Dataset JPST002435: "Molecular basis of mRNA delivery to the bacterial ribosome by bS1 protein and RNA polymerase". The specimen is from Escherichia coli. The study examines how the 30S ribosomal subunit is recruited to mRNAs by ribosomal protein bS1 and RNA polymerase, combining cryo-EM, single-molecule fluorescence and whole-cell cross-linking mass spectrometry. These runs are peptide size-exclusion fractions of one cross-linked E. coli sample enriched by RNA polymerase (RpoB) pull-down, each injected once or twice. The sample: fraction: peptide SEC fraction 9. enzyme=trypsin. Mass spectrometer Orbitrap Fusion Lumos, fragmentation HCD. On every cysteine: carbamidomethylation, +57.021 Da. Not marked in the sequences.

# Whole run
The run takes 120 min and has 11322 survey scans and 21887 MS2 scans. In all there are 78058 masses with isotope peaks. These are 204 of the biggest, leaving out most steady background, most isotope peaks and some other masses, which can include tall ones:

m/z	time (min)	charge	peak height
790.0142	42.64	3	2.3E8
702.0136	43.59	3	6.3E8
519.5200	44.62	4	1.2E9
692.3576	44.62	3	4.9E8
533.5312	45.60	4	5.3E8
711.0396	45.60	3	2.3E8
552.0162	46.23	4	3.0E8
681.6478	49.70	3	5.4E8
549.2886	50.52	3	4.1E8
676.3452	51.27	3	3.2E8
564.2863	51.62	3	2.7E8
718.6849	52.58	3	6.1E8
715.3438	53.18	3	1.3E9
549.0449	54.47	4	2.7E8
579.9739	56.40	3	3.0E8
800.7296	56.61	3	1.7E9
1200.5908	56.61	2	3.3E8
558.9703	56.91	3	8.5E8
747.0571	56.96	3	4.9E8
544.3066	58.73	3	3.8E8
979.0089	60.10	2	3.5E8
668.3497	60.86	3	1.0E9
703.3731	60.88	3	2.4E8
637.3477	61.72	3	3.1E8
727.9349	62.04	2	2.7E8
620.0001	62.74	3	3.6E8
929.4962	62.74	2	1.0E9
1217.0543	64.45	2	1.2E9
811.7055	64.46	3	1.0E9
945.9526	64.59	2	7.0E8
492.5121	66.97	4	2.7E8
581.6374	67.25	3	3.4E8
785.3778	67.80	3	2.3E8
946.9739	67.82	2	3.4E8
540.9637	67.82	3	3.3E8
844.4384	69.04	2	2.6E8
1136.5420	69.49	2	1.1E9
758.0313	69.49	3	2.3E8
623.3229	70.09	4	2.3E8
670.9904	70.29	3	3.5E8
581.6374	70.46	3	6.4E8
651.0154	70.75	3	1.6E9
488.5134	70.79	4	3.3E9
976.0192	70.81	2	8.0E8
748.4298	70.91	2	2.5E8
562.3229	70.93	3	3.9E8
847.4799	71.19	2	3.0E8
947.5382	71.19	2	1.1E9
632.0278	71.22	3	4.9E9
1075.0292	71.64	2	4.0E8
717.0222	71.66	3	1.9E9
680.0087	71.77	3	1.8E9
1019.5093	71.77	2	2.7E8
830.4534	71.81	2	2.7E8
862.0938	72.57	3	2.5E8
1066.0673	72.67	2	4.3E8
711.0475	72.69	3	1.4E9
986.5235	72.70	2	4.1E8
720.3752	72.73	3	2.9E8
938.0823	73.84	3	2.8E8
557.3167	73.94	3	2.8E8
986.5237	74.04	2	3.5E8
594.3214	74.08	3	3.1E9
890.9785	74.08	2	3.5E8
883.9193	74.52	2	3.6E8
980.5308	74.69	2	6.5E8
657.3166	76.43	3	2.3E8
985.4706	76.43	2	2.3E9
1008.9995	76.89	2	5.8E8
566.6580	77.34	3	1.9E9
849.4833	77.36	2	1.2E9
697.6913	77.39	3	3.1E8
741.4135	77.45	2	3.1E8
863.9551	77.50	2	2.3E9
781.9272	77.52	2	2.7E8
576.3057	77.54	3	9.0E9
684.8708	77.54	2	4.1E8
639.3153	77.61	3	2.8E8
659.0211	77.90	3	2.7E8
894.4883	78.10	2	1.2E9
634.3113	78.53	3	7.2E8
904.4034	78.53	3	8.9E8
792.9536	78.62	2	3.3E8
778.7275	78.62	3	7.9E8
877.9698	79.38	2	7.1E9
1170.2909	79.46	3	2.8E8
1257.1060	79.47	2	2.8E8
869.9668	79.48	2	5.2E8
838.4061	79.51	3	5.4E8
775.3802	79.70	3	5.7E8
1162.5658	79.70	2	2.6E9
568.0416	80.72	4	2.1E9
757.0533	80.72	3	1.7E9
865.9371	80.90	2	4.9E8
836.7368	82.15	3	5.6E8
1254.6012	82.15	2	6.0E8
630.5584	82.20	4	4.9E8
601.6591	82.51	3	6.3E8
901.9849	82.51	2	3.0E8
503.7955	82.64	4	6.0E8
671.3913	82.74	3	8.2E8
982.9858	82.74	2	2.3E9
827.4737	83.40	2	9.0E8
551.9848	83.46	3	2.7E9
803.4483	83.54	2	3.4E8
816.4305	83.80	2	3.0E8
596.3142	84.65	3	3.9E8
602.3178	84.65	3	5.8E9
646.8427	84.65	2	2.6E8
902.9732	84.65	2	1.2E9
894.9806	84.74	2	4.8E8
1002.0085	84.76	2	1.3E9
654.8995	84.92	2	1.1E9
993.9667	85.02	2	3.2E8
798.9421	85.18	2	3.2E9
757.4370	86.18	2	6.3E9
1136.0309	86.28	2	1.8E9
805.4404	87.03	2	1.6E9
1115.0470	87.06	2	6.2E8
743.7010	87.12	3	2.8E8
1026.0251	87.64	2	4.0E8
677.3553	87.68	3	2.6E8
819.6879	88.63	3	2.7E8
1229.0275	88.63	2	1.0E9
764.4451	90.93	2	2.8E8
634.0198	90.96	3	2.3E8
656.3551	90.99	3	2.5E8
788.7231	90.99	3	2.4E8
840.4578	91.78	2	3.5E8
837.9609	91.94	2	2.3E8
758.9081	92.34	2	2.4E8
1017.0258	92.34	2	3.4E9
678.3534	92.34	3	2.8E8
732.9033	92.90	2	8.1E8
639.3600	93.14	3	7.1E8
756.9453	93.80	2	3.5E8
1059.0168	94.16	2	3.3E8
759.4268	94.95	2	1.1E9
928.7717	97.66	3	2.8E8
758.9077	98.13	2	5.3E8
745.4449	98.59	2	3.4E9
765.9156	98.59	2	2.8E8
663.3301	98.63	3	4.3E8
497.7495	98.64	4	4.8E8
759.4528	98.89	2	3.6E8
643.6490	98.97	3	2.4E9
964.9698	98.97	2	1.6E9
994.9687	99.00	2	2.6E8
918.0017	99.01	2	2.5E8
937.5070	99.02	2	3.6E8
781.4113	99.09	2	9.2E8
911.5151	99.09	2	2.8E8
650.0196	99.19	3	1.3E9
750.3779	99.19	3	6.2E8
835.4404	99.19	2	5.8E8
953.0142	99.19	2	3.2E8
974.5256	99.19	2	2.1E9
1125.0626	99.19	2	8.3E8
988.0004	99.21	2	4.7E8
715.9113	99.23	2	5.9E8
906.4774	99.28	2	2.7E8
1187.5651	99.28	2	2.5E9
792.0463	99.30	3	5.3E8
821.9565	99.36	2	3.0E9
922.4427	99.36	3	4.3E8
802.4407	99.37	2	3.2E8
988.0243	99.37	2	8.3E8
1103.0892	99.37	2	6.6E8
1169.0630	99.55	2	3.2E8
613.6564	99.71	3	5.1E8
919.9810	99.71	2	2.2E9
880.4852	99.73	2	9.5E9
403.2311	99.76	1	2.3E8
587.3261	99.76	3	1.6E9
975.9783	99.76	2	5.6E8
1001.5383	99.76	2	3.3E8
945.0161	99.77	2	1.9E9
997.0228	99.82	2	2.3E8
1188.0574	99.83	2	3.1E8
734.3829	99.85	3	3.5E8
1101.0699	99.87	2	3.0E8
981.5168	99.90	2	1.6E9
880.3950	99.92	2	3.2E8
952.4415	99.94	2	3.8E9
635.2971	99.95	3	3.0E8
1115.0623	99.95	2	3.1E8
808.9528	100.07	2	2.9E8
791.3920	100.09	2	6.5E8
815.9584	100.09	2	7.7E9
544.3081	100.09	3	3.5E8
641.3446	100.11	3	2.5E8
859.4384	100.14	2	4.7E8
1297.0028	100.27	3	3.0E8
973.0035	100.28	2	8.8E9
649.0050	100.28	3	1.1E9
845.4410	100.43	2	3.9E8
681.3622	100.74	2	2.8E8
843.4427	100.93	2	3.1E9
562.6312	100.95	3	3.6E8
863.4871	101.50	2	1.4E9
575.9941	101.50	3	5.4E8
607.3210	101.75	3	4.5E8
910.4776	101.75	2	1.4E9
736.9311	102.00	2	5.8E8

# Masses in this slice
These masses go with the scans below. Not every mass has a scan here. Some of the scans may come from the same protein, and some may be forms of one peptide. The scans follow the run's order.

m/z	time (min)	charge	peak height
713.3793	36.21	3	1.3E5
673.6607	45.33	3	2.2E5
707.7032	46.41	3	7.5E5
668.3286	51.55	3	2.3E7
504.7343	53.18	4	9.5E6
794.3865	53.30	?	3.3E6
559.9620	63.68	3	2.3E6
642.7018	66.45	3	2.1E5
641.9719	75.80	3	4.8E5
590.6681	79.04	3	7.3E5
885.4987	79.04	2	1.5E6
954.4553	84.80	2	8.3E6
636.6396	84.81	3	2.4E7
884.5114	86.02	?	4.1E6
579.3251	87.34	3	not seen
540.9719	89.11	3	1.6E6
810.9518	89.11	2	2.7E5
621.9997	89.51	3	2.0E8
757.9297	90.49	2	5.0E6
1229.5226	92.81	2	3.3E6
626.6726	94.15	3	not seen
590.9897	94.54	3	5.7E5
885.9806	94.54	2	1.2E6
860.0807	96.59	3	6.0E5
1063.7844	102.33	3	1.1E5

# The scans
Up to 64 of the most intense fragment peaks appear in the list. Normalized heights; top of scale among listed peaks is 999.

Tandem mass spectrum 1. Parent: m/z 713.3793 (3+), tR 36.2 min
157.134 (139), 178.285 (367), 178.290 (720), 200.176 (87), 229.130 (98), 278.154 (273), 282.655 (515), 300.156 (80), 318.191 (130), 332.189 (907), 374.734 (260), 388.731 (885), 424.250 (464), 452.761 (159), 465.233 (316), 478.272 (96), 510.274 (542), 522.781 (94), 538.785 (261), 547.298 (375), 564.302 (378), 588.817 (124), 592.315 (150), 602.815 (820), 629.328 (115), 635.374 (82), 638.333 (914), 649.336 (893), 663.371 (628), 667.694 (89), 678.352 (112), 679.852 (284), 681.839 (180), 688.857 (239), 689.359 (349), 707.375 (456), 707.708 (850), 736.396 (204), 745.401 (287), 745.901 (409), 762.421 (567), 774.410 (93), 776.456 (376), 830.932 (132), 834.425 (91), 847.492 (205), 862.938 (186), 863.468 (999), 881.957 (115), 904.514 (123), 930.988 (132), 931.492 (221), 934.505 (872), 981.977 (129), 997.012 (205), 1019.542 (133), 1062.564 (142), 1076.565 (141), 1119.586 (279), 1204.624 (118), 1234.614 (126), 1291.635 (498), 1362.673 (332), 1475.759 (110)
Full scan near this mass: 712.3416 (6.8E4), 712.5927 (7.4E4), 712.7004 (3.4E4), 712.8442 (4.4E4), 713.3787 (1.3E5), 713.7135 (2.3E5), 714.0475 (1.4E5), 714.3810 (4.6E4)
Peak labels: y2 (278.154); y4 (478.272); y5 (592.315); y6 (649.336); y7 (762.421); y8 (863.468); y9 (934.505); y10 (1062.564); y11 (1119.586); y12 (1234.614); y13 (1291.635); y14 (1362.673); y14++ (681.839); y15 (1475.759); b4 (465.233); b5 (564.302); b5++ (282.655); b6 (663.371); b6++ (332.189); b7 (776.456); b7++ (388.731); b8 (847.492); b8++ (424.250); b9 (904.514); b9++ (452.761); b10 (1019.542); b10++ (510.274); b11 (1076.565); b11++ (538.785); b12 (1204.624); b12++ (602.815); b13++ (638.333); b14++ (688.857); b15++ (745.401); b17++ (830.932); b19++ (930.988); y10-H2O++ (522.781); b13-H2O++ (629.328); b14-H2O++ (679.852); b15-H2O++ (736.396); a6 (635.374); prec-H2O+++ (707.375); prec-NH3+++ (707.708); b14++ isotope (689.359); b15++ isotope (745.901); b19++ isotope (931.492)
Peptide: RNGHVVIAGDGQATLGNTVMK
Estimated confidence: confident

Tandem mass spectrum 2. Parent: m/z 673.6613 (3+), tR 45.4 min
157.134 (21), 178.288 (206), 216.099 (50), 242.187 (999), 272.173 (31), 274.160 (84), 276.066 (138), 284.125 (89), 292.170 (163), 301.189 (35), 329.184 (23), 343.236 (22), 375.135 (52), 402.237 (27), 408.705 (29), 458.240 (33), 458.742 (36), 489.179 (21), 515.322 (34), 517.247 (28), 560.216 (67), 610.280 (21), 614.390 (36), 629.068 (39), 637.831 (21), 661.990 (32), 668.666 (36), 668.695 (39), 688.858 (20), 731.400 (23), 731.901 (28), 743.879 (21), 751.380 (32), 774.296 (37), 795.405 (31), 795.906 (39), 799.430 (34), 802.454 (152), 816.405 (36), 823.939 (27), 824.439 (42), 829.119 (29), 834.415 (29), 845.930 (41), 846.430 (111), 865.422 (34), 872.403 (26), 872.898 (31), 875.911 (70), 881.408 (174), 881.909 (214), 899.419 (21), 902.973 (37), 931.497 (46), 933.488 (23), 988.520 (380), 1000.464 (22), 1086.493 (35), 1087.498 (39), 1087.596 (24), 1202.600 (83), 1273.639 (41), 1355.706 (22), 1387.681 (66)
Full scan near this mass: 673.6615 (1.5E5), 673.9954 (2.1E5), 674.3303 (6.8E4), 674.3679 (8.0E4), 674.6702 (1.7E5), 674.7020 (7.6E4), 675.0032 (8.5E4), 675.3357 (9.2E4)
Peak labels: y7 (751.380); y10 (1086.493); b8 (834.415); b9 (933.488); b17++ (872.403); y17-H2O++ (875.911); b8-H2O (816.405); b8-H2O++ (408.705); b9-H2O++ (458.240); b9-H2O++ isotope (458.742); b17++ isotope (872.898); y10 isotope (1087.498)
Peptide: HIAAPNETVSTM(ox)GFEAATR
Estimated confidence: tentative

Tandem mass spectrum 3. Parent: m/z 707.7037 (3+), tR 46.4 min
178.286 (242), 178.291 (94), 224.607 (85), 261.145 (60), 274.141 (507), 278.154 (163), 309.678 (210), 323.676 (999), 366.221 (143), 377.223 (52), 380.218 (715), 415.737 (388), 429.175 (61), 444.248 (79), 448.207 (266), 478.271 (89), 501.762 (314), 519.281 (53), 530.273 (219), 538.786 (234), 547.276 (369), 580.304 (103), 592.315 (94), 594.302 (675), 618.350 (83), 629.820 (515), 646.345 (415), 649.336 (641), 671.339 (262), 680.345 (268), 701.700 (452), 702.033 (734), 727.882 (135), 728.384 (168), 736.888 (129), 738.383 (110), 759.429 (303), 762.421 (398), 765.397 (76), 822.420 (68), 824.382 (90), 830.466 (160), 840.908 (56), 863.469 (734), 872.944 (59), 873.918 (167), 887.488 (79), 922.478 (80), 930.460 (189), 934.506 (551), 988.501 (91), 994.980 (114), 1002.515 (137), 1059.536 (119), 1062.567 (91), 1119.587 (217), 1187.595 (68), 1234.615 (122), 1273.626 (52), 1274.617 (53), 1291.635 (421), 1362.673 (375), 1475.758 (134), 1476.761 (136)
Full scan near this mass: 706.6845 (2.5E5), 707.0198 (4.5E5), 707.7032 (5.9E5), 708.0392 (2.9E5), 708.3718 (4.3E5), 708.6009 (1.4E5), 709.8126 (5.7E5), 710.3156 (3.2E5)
Against scan 1, the neutral mass is about 17.03 Da lighter. Recurring here: that scan's y8, y9, y10, y11, y12, y13, y14 and y15. Moved by the same mass, divided by the ion's charge: that scan's b4 to 448.207, b5 to 547.276, b5++ to 274.141, b6 to 646.345, b6++ to 323.676.
Peak labels: y2 (278.154); y3 (377.223); y4 (478.271); y5 (592.315); y6 (649.336); y7 (762.421); y8 (863.469); y9 (934.506); y10 (1062.567); y11 (1119.587); y12 (1234.615); y13 (1291.635); y14 (1362.673); y15 (1475.758); y15++ (738.383); b4 (448.207); b4++ (224.607); b5 (547.276); b5++ (274.141); b6 (646.345); b6++ (323.676); b7 (759.429); b7++ (380.218); b8 (830.466); b8++ (415.737); b9 (887.488); b9++ (444.248); b10 (1002.515); b10++ (501.762); b11 (1059.536); b11++ (530.273); b12 (1187.595); b12++ (594.302); b13++ (629.820); b14++ (680.345); b15++ (736.888); b16++ (765.397); b17++ (822.420); b18++ (872.944); b19++ (922.478); y13-H2O (1273.626); y13-NH3 (1274.617); b14-H2O++ (671.339); b15-H2O++ (727.882); a5 (519.281); a6 (618.350); prec-H2O+++ (701.700); prec-NH3+++ (702.033); b15-H2O++ isotope (728.384); y15 isotope (1476.761)
Peptide: RN(-nh3)GHVVIAGDGQATLGNTVMK
Estimated confidence: leaning

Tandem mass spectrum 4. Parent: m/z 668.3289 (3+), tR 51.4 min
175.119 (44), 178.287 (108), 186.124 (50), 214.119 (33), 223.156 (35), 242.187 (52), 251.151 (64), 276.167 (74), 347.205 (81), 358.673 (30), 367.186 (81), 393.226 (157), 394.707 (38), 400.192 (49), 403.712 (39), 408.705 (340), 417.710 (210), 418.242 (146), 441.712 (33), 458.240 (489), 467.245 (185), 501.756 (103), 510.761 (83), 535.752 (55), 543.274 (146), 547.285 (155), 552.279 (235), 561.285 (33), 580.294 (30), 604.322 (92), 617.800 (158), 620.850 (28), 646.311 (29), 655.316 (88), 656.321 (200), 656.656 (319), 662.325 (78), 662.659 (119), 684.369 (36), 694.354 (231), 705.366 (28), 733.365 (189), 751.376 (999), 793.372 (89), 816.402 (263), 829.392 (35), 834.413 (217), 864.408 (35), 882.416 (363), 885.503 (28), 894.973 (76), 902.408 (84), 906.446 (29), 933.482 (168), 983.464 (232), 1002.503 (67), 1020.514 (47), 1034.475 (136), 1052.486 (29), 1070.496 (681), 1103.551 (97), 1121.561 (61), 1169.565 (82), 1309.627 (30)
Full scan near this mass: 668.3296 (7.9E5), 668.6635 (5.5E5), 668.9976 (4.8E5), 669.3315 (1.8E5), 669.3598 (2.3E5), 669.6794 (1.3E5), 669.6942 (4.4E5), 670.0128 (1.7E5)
Peak labels: y1 (175.119); y2 (276.167); y3 (347.205); y4 (418.242); y5 (547.285); y6 (694.354); y7 (751.376); y8 (882.416); y8++ (441.712); y9 (983.464); y10 (1070.496); y10++ (535.752); y11 (1169.565); b2 (251.151); b4 (393.226); b6 (604.322); b7 (733.365); b7++ (367.186); b8 (834.413); b8++ (417.710); b9 (933.482); b9++ (467.245); b10 (1020.514); b10++ (510.761); b11 (1121.561); b11++ (561.285); b13 (1309.627); b13++ (655.316); b15++ (793.372); b17++ (864.408); y10-H2O (1052.486); b7-NH3++ (358.673); b8-H2O (816.402); b8-H2O++ (408.705); b9-H2O++ (458.240); b10-H2O (1002.503); b10-H2O++ (501.756); b11-H2O (1103.551); b11-H2O++ (552.279); b12-H2O++ (617.800); b13-H2O++ (646.311); a2 (223.156); a7 (705.366); prec-H2O+++ (662.325); prec-NH3+++ (662.659)
Peptide: HIAAPNETVSTMGFEAATR
Estimated confidence: confident

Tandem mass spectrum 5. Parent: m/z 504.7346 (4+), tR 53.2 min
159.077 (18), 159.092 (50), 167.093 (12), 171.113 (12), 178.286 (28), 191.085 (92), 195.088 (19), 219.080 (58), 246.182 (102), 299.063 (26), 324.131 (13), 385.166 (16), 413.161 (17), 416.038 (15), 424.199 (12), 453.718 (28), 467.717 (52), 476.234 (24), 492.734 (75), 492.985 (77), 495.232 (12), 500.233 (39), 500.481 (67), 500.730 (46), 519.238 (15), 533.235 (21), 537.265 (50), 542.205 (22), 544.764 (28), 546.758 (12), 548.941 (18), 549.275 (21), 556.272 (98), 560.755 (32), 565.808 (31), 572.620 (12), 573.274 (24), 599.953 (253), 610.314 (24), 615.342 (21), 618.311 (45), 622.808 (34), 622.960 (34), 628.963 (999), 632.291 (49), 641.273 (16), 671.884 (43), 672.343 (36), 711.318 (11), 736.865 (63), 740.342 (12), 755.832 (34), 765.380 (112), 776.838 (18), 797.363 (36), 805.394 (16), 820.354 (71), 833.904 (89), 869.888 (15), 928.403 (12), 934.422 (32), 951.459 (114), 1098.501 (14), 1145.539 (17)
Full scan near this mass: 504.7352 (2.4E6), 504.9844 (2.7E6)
Peak labels: y2 (246.182); y5 (618.311); y6 (765.380); y7 (951.459); y7++ (476.234); y8++ (544.764); y9 (1145.539); y9++ (573.274); y10++ (622.808); y11++ (672.343); y12++ (736.865); y13++ (805.394); y13+++ (537.265); y14++ (833.904); y14+++ (556.272); y15+++ (599.953); y16+++ (628.963); b2 (219.080); b9 (928.403); b10++ (533.235); y7-NH3++ (467.717); a2 (191.085); prec-H2O++++ (500.233); prec-NH3++++ (500.481); int. GH-CO (167.093); int. GH (195.088); int. GHE (324.131); int. SMGH (413.161); imm. W (159.092); prec-NH3++++ isotope (500.730)
Peptide: MSMGHEVVGHWFNEEVK
Estimated confidence: confident

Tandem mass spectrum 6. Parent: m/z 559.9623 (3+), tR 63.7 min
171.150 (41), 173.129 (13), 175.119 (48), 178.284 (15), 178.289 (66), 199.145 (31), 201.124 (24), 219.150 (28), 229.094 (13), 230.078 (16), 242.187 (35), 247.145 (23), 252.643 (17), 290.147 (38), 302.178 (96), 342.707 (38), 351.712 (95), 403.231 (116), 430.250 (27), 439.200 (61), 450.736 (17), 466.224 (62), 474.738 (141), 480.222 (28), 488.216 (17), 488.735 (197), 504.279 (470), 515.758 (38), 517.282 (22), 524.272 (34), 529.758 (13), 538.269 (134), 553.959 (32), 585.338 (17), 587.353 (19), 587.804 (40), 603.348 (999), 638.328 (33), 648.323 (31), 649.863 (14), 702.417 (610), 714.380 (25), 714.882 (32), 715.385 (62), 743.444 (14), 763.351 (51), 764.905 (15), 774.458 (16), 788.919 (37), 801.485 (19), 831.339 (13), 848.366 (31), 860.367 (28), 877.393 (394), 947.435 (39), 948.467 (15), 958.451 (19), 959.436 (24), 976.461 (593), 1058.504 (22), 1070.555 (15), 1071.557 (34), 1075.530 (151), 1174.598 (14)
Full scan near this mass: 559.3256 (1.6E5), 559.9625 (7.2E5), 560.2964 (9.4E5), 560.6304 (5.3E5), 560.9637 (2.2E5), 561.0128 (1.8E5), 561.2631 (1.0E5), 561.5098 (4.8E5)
Peak labels: y1 (175.119); y2 (290.147); y3 (403.231); y4 (504.279); y4++ (252.643); y5 (603.348); y5++ (302.178); y6 (702.417); y6++ (351.712); y7 (801.485); b2 (242.187); b4 (430.250); b5 (517.282); b6 (648.323); b7 (763.351); b8 (877.393); b8++ (439.200); b9 (976.461); b9++ (488.735); b10 (1075.530); b10++ (538.269); b11 (1174.598); b11++ (587.804); b12++ (638.328); y5-H2O (585.338); y6-H2O++ (342.707); b8-NH3 (860.367); b9-H2O (958.451); b9-NH3 (959.436); b9-NH3++ (480.222); b10-NH3 (1058.504); b10-NH3++ (529.758); a9 (948.467); prec-H2O+++ (553.959); int. VV-CO (171.150); int. VT-CO (173.129); int. VV (199.145); int. VT (201.124); int. DN (230.078)
Peptide: KLGMSMDNVVVTLDR
Estimated confidence: confident

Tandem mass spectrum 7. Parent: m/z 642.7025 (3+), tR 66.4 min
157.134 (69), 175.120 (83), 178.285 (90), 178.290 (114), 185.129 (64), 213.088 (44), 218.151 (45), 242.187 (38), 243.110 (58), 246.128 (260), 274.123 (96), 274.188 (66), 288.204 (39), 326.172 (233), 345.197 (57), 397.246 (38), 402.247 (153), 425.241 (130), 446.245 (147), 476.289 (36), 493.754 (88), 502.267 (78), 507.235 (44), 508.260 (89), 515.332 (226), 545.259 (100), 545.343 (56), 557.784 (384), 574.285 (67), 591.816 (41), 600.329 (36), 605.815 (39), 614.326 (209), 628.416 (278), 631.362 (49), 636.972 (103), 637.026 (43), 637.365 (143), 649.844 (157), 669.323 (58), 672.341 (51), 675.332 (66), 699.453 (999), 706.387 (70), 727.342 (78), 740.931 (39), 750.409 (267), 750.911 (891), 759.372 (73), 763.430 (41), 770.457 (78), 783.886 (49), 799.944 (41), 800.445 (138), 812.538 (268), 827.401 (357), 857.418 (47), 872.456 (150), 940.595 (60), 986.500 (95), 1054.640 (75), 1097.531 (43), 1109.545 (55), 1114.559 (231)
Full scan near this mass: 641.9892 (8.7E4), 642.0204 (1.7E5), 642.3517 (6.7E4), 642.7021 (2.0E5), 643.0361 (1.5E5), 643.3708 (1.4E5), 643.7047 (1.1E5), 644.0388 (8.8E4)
Peak labels: no assignments
Peptide: unidentified

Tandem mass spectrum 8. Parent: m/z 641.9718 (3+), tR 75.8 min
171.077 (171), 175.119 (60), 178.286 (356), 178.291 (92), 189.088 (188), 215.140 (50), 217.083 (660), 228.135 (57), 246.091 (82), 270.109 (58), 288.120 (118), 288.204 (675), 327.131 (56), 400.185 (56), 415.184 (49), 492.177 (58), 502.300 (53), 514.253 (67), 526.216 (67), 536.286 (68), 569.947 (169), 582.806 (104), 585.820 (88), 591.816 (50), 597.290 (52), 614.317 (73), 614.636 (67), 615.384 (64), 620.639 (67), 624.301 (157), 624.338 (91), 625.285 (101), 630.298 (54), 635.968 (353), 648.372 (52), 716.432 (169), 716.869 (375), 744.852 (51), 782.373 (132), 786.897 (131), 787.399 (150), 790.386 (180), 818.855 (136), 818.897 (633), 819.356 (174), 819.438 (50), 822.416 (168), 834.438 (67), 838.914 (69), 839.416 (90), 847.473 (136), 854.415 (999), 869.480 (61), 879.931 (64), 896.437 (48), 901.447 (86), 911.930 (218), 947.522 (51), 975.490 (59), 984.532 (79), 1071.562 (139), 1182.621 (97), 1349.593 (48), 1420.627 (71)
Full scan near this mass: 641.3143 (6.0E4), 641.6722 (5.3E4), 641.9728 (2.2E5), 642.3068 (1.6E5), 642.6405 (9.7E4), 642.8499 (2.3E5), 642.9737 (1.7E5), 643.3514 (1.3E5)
Peak labels: y1 (175.119); y2 (288.204); y4 (502.300); y5 (615.384); y6 (716.432); y7 (847.473); y8 (984.532); y9 (1071.562); y9++ (536.286); y10++ (585.820); y12++ (716.869); y13++ (790.386); y14++ (818.897); y15++ (854.415); y15+++ (569.947); y16++ (911.930); b2 (217.083); b3 (288.120); b5 (492.177); b15++ (818.855); y14-CH4SO++ (786.897); y15-CH4SO++ (822.416); y16-CH4SO++ (879.931); b3-H2O (270.109); b4-H2O (327.131); a2 (189.088); prec-CH4SO+++ (620.639); prec-H2O+++ (635.968); int. TI (215.140); y14-CH4SO++ isotope (787.399); b15++ isotope (819.356)
Peptide: TDAGM(ox)FDVSHMTIVDLR
Estimated confidence: confident

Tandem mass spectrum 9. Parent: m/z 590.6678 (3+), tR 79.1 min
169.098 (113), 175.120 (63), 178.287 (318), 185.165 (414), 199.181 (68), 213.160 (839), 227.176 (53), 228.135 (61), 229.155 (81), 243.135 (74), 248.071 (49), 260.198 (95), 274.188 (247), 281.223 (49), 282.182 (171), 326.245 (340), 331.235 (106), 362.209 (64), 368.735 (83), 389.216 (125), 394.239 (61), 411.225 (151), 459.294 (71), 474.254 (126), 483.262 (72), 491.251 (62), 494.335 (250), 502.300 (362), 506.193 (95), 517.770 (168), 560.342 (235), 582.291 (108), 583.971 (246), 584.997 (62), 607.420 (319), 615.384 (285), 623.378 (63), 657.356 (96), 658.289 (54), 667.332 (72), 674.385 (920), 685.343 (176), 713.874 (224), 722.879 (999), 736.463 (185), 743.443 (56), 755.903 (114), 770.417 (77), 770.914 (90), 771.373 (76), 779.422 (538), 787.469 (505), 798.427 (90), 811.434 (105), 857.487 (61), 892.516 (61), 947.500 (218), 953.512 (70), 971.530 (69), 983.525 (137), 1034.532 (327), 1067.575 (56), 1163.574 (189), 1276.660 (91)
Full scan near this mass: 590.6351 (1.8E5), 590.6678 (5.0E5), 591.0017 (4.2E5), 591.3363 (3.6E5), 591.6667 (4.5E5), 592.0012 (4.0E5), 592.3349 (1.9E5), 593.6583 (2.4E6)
Peak labels: y2 (260.198); y3 (331.235); y4 (459.294); y5 (560.342); y6 (674.385); y7 (787.469); y7++ (394.239); y8 (947.500); y8++ (474.254); y9 (1034.532); y9++ (517.770); y10 (1163.574); y10++ (582.291); y11 (1276.660); y13++ (722.879); y14++ (779.422); b2 (213.160); b3 (326.245); b5 (494.335); b6 (607.420); b7 (736.463); b9 (983.525); y6-NH3 (657.356); y13-H2O++ (713.874); y14-H2O++ (770.417); y14-NH3++ (770.914); a2 (185.165); prec-NH3+++ (584.997); int. PA (169.098); int. LL-CO (199.181); int. LL (227.176); int. IN (228.135); int. IE (243.135); int. SC (248.071); int. LPA (282.182); int. PAIE (411.225); int. PAIESC (658.289)
Peptide: VLLPAIESCINTQALK
Estimated confidence: confident

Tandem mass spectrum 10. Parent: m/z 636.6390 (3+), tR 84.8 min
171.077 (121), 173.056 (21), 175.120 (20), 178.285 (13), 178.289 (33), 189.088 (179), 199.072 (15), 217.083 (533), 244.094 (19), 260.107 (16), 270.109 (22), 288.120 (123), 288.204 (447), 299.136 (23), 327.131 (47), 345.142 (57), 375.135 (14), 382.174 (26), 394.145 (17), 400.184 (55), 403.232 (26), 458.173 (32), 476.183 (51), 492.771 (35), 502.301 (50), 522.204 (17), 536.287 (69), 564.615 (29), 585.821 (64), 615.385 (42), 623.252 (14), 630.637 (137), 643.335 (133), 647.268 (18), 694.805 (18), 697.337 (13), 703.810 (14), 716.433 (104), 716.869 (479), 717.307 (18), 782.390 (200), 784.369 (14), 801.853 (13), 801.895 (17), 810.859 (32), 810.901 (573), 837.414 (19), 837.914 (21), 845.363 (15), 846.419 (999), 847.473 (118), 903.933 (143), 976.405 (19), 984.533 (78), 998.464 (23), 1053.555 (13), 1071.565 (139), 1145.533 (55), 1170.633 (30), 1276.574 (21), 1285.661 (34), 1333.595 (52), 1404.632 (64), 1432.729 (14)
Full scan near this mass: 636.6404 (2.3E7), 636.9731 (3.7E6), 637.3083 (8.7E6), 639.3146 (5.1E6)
Compared with scan 8, the neutral mass is about 16.00 Da lighter. The peaks in common include scan 8's y5, y6, y7, y8, y9, y9++, y10++ and y12++. Moved by the same mass, divided by the ion's charge: scan 8's b5 to 476.183, b15++ to 810.859, y13++ to 782.390, y14++ to 810.901, y15++ to 846.419.
Peak labels: y1 (175.120); y2 (288.204); y3 (403.232); y4 (502.301); y5 (615.385); y6 (716.433); y7 (847.473); y8 (984.533); y8++ (492.771); y9 (1071.565); y9++ (536.287); y10 (1170.633); y10++ (585.821); y11 (1285.661); y11++ (643.335); y12 (1432.729); y12++ (716.869); y13++ (782.390); y14++ (810.901); y15++ (846.419); y15+++ (564.615); y16++ (903.933); b2 (217.083); b3 (288.120); b4 (345.142); b5 (476.183); b6 (623.252); b12++ (647.268); b13++ (703.810); b15++ (810.859); y9-H2O (1053.555); y14-H2O++ (801.895); y15-H2O++ (837.414); b2-H2O (199.072); b3-H2O (270.109); b4-H2O (327.131); b5-H2O (458.173); b13-H2O++ (694.805); b15-H2O++ (801.853); a2 (189.088); prec-H2O+++ (630.637); int. DAG (244.094); int. AGM (260.107); int. DAGM (375.135); int. MFD (394.145); y15-H2O++ isotope (837.914)
Peptide: TDAGMFDVSHMTIVDLR
Estimated confidence: confident

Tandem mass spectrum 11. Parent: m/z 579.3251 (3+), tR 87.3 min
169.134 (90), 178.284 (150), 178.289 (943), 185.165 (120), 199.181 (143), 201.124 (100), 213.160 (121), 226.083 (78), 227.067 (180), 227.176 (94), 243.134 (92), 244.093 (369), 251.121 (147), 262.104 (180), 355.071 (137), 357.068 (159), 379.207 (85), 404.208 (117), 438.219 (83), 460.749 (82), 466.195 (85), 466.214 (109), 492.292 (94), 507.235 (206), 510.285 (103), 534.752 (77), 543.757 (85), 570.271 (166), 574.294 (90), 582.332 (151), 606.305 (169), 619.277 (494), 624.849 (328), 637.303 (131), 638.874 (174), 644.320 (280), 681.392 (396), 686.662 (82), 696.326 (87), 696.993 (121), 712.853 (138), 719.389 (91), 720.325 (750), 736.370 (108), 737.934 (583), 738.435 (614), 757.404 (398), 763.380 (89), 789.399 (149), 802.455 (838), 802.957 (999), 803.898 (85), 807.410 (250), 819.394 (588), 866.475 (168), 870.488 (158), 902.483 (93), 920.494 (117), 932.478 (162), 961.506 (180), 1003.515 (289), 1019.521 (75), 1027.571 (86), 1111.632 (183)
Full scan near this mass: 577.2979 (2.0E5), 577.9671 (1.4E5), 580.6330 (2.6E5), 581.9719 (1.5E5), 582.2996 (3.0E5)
Peak labels: y2 (262.104); y7 (866.475); b6 (644.320); b7 (757.404); b7++ (379.207); b8 (870.488); b9++ (492.292); b10 (1111.632); b11++ (624.849); b12++ (681.392); b13++ (737.934); b14++ (802.455); y2-H2O (244.093); y6-NH3 (736.370); b5-NH3 (570.271); b13++ isotope (738.435); b14++ isotope (802.957)
Peptide: RAMLN(deam)GILLQHLLEN
Estimated confidence: fairly confident

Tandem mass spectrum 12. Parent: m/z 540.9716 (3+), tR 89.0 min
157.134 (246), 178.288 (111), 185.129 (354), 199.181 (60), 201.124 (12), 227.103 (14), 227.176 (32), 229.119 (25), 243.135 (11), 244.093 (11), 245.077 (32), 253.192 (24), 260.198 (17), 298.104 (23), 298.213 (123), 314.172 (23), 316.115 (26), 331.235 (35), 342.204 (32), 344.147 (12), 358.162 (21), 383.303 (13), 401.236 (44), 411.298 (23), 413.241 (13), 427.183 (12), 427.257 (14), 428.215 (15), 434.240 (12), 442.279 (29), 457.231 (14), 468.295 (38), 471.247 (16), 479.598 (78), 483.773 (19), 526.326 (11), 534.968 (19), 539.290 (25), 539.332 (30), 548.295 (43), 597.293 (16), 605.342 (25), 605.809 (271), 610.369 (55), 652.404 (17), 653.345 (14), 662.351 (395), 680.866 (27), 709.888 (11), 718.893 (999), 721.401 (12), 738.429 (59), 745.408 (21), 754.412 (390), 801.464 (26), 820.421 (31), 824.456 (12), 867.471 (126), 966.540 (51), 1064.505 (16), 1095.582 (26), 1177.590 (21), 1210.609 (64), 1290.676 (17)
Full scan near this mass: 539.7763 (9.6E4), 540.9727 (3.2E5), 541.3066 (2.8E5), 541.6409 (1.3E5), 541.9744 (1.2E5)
Peak labels: y2 (260.198); y3 (331.235); y4 (468.295); y5 (539.332); y6 (610.369); y7 (738.429); y8 (867.471); y8++ (434.240); y9 (966.540); y9++ (483.773); y10 (1095.582); y10++ (548.295); y11 (1210.609); y11++ (605.809); y12++ (662.351); y13++ (718.893); y13+++ (479.598); y14++ (754.412); b2 (185.129); b3 (298.213); b4 (411.298); b5 (526.326); b12 (1290.676); y7-NH3 (721.401); y10-H2O++ (539.290); y11-NH3++ (597.293); y12-H2O++ (653.345); y13-H2O++ (709.888); y14-H2O++ (745.408); a2 (157.134); a4 (383.303); prec-H2O+++ (534.968); int. LL-CO (199.181); int. LD-CO (201.124); int. LL (227.176); int. LD (229.119); int. DE (245.077); int. LLD (342.204); int. DEV (344.147); int. LDE (358.162); int. ALLD (413.241); int. VEQA (428.215); int. LDEV (457.231); int. LLDE (471.247)
Peptide: LALLDEVEQAAHALK
Estimated confidence: confident

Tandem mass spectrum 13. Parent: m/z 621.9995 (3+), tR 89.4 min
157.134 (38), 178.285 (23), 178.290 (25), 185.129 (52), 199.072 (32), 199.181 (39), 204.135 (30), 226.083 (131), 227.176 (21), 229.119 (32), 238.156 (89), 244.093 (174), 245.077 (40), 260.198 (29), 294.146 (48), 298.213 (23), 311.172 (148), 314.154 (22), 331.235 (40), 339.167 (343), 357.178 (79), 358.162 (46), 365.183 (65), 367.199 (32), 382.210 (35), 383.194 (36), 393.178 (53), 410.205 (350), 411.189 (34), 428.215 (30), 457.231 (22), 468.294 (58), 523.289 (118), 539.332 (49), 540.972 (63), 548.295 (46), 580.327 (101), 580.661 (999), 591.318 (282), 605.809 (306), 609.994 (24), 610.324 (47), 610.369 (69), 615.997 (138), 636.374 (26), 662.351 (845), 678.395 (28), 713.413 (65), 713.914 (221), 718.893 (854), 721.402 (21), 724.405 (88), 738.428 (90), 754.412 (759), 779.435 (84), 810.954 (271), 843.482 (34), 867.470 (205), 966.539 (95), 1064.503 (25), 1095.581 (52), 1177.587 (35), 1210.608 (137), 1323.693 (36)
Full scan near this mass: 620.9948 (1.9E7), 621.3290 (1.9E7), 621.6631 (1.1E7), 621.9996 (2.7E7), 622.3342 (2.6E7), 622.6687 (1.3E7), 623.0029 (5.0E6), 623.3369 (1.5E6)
Against scan 12, the neutral mass is about 243.08 Da heavier. Shared peaks include that scan's y9, y10, y10++, y11, y11++, y12++, y13++ and y14++. Moved by the same mass: that scan's b2 to 428.215 (b4 here).
Peak labels: y2 (260.198); y3 (331.235); y4 (468.294); y5 (539.332); y6 (610.369); y7 (738.428); y8 (867.470); y9 (966.539); y10 (1095.581); y10++ (548.295); y11 (1210.608); y11++ (605.809); y12 (1323.693); y12++ (662.351); y13++ (718.893); y14++ (754.412); y15++ (810.954); y15+++ (540.972); b2 (244.093); b3 (357.178); b4 (428.215); y7-NH3 (721.402); b2-H2O (226.083); b3-H2O (339.167); b4-H2O (410.205); b4-NH3 (411.189); b5-H2O (523.289); b6-H2O (636.374); prec-H2O+++ (615.997); int. LA-CO (157.134); int. LA (185.129); int. LL-CO (199.181); int. LL (227.176); int. LD (229.119); int. DE (245.077); int. LAL (298.213); int. LDE (358.162); int. LDEV (457.231)
Peptide: ENLALLDEVEQAAHALK
Estimated confidence: confident

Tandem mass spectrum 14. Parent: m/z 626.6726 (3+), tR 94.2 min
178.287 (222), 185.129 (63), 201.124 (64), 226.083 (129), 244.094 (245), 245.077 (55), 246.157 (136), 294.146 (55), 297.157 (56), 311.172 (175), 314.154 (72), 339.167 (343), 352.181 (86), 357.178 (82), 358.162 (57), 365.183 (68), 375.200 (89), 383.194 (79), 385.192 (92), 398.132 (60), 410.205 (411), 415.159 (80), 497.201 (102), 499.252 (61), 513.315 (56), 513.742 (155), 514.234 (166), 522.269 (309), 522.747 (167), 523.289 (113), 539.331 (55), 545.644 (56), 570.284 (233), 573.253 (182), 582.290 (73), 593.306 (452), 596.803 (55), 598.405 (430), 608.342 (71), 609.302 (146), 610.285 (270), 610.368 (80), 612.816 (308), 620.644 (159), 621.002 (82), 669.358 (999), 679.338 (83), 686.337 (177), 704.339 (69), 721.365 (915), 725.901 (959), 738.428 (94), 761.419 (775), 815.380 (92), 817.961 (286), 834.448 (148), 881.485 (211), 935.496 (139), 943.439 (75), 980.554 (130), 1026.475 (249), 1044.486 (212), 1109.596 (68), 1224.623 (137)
Compared with scan 13, this peptide measures about 14.02 Da heavier. The peaks in common include scan 13's b2, b3, y5, y6 and y7. Moved by the same mass, divided by the ion's charge: that scan's y8 to 881.485, y9 to 980.554, y10 to 1109.596, y11 to 1224.623, y11++ to 612.816.
Peak labels: y5 (539.331); y6 (610.368); y7 (738.428); y8 (881.485); y9 (980.554); y10 (1109.596); y11 (1224.623); y11++ (612.816); y12++ (669.358); y13++ (725.901); y14++ (761.419); y15++ (817.961); y15+++ (545.644); b2 (244.094); b3 (357.178); b2-H2O (226.083); b3-H2O (339.167); b4-H2O (410.205); b5-H2O (523.289); prec-NH3+++ (621.002); int. LA (185.129); int. DE (245.077); int. LDE (358.162)
Peptide: ENLALLDEVE(me)QAAHALK
Estimated confidence: fairly confident

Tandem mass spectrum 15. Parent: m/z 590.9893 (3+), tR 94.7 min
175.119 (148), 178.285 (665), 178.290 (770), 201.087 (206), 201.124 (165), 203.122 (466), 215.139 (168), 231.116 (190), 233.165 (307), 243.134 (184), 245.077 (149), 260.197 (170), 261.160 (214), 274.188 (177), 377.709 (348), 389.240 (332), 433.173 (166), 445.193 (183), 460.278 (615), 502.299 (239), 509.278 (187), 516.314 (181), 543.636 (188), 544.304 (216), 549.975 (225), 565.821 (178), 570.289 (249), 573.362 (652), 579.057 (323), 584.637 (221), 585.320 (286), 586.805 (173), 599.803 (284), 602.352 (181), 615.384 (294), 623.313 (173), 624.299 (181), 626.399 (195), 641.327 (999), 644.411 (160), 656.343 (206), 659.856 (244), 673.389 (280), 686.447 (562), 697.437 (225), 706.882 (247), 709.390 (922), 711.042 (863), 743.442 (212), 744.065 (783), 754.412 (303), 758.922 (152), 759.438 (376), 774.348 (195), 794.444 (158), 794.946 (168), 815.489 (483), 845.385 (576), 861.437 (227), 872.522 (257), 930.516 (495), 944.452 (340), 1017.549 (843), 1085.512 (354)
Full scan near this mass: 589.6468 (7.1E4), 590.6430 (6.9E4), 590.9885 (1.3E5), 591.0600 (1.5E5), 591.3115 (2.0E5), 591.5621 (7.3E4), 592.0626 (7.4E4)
Peak labels: y2 (260.197); y3 (389.240); y4 (460.278); y5 (573.362); y6 (686.447); y7 (815.489); y8 (930.516); y9 (1017.549); y9++ (509.278); y10++ (565.821); b5 (570.289); b6 (641.327); b7 (754.412); b10 (1085.512); b6-H2O (623.313); b6-NH3 (624.299); int. LSDE (445.193)
Peptide: QQEALALSDELIAELK
Estimated confidence: confident

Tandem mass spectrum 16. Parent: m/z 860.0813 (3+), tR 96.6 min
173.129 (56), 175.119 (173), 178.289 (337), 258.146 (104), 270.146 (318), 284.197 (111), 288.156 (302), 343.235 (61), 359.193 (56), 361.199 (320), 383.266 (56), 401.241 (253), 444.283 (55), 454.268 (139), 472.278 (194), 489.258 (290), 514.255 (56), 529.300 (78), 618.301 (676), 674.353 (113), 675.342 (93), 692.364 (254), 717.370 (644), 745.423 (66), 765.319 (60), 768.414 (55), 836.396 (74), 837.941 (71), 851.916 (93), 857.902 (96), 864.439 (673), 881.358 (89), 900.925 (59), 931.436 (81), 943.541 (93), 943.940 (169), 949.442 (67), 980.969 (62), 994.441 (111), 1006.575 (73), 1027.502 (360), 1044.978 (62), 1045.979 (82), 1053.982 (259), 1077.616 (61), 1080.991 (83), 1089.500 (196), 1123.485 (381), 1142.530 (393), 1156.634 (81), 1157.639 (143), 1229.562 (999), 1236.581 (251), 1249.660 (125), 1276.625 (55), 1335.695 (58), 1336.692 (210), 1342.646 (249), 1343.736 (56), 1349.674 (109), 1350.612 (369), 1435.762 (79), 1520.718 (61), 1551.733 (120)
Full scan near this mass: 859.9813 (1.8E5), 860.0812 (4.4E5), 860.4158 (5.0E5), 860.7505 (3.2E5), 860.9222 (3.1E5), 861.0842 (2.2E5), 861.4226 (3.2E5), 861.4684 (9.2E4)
Peak labels: y1 (175.119); y2 (361.199); y3 (489.258); y4 (618.301); y5 (717.370); y6 (864.439); y7 (1027.502); y7++ (514.255); y8 (1142.530); y9 (1229.562); y10 (1342.646); y13++ (836.396); y15++ (943.940); y17++ (1053.982); y18++ (1089.500); b3 (288.156); b4 (401.241); b5 (472.278); b6 (529.300); b7 (692.364); b12 (1236.581); b13 (1349.674); b15 (1551.733); y17-H2O++ (1044.978); y18-NH3++ (1080.991); b3-H2O (270.146); b5-H2O (454.268); b7-H2O (674.353); a5 (444.283)
Peptide: SSILAGYSQSNQLSDYFVEQWR
Estimated confidence: confident

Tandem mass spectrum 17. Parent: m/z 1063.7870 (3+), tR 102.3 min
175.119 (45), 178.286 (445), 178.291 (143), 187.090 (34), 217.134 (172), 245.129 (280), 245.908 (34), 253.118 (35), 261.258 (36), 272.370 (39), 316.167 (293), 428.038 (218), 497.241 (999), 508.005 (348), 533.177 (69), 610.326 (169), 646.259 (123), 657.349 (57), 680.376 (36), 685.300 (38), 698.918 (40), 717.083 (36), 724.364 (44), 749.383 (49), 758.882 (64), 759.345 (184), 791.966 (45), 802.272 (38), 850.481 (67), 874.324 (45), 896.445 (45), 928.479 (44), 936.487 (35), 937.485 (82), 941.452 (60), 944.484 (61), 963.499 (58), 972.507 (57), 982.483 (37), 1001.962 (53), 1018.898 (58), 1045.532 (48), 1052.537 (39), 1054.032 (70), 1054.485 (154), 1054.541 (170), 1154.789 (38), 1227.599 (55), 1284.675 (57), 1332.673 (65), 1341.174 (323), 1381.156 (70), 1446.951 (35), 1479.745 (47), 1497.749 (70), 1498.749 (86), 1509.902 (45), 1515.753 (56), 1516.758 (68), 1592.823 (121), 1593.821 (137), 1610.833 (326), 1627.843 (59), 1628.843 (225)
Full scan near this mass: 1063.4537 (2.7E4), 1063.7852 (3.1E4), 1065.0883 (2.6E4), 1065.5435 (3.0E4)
Peak labels: no assignments
Peptide: no reliable match

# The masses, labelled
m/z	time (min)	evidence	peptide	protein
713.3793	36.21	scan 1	RNGHVVIAGDGQATLGNTVMK	hslV
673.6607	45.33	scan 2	HIAAPNETVSTM(ox)GFEAATR (uncertain)	fabH, if the peptide is right
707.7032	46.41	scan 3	RN(-nh3)GHVVIAGDGQATLGNTVMK (uncertain)	hslV, if the peptide is right
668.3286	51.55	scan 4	HIAAPNETVSTMGFEAATR	fabH
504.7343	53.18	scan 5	MSMGHEVVGHWFNEEVK	yacL
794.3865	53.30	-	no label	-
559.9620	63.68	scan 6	KLGMSMDNVVVTLDR	fabH
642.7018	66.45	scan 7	no label	-
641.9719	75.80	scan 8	TDAGM(ox)FDVSHMTIVDLR	gcvT
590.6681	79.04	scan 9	VLLPAIESCINTQALK	nagC
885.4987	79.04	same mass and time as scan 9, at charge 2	VLLPAIESCINTQALK	nagC
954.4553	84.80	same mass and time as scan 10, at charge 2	TDAGMFDVSHMTIVDLR	gcvT
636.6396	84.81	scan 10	TDAGMFDVSHMTIVDLR	gcvT
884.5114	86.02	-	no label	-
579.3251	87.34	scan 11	RAMLN(deam)GILLQHLLEN	nagC
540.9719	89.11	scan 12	LALLDEVEQAAHALK	yacL
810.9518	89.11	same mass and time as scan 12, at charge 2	LALLDEVEQAAHALK	yacL
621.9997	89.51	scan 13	ENLALLDEVEQAAHALK	yacL
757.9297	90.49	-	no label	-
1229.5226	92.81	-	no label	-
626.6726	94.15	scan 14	ENLALLDEVE(me)QAAHALK	yacL
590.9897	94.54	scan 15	QQEALALSDELIAELK	azoR
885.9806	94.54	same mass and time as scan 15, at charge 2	QQEALALSDELIAELK	azoR
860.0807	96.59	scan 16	SSILAGYSQSNQLSDYFVEQWR	azoR
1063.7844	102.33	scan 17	no label	-

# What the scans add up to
- Scans 4 and 6: 2 peptides of Beta-ketoacyl-[acyl-carrier-protein] synthase III (fabH, P0A6R2). These scans cover residues 43-61 and 257-271 of its 317 residues. Scan 2 may belong here too.
- Scans 5, 12, 13 and 14: 3 peptides of UPF0231 protein YacL (yacL, P0A8E6). These scans cover residues 17-50 of its 120 residues.
- Scans 9 and 11: 2 peptides of N-acetylglucosamine repressor (nagC, P0AF22). These scans cover residues 350-365 and 392-406 of its 406 residues.
- Scans 15 and 16: 2 peptides of FMN-dependent NADH:quinone oxidoreductase (azoR, P41407). These scans cover residues 9-30 and 70-85 of its 201 residues.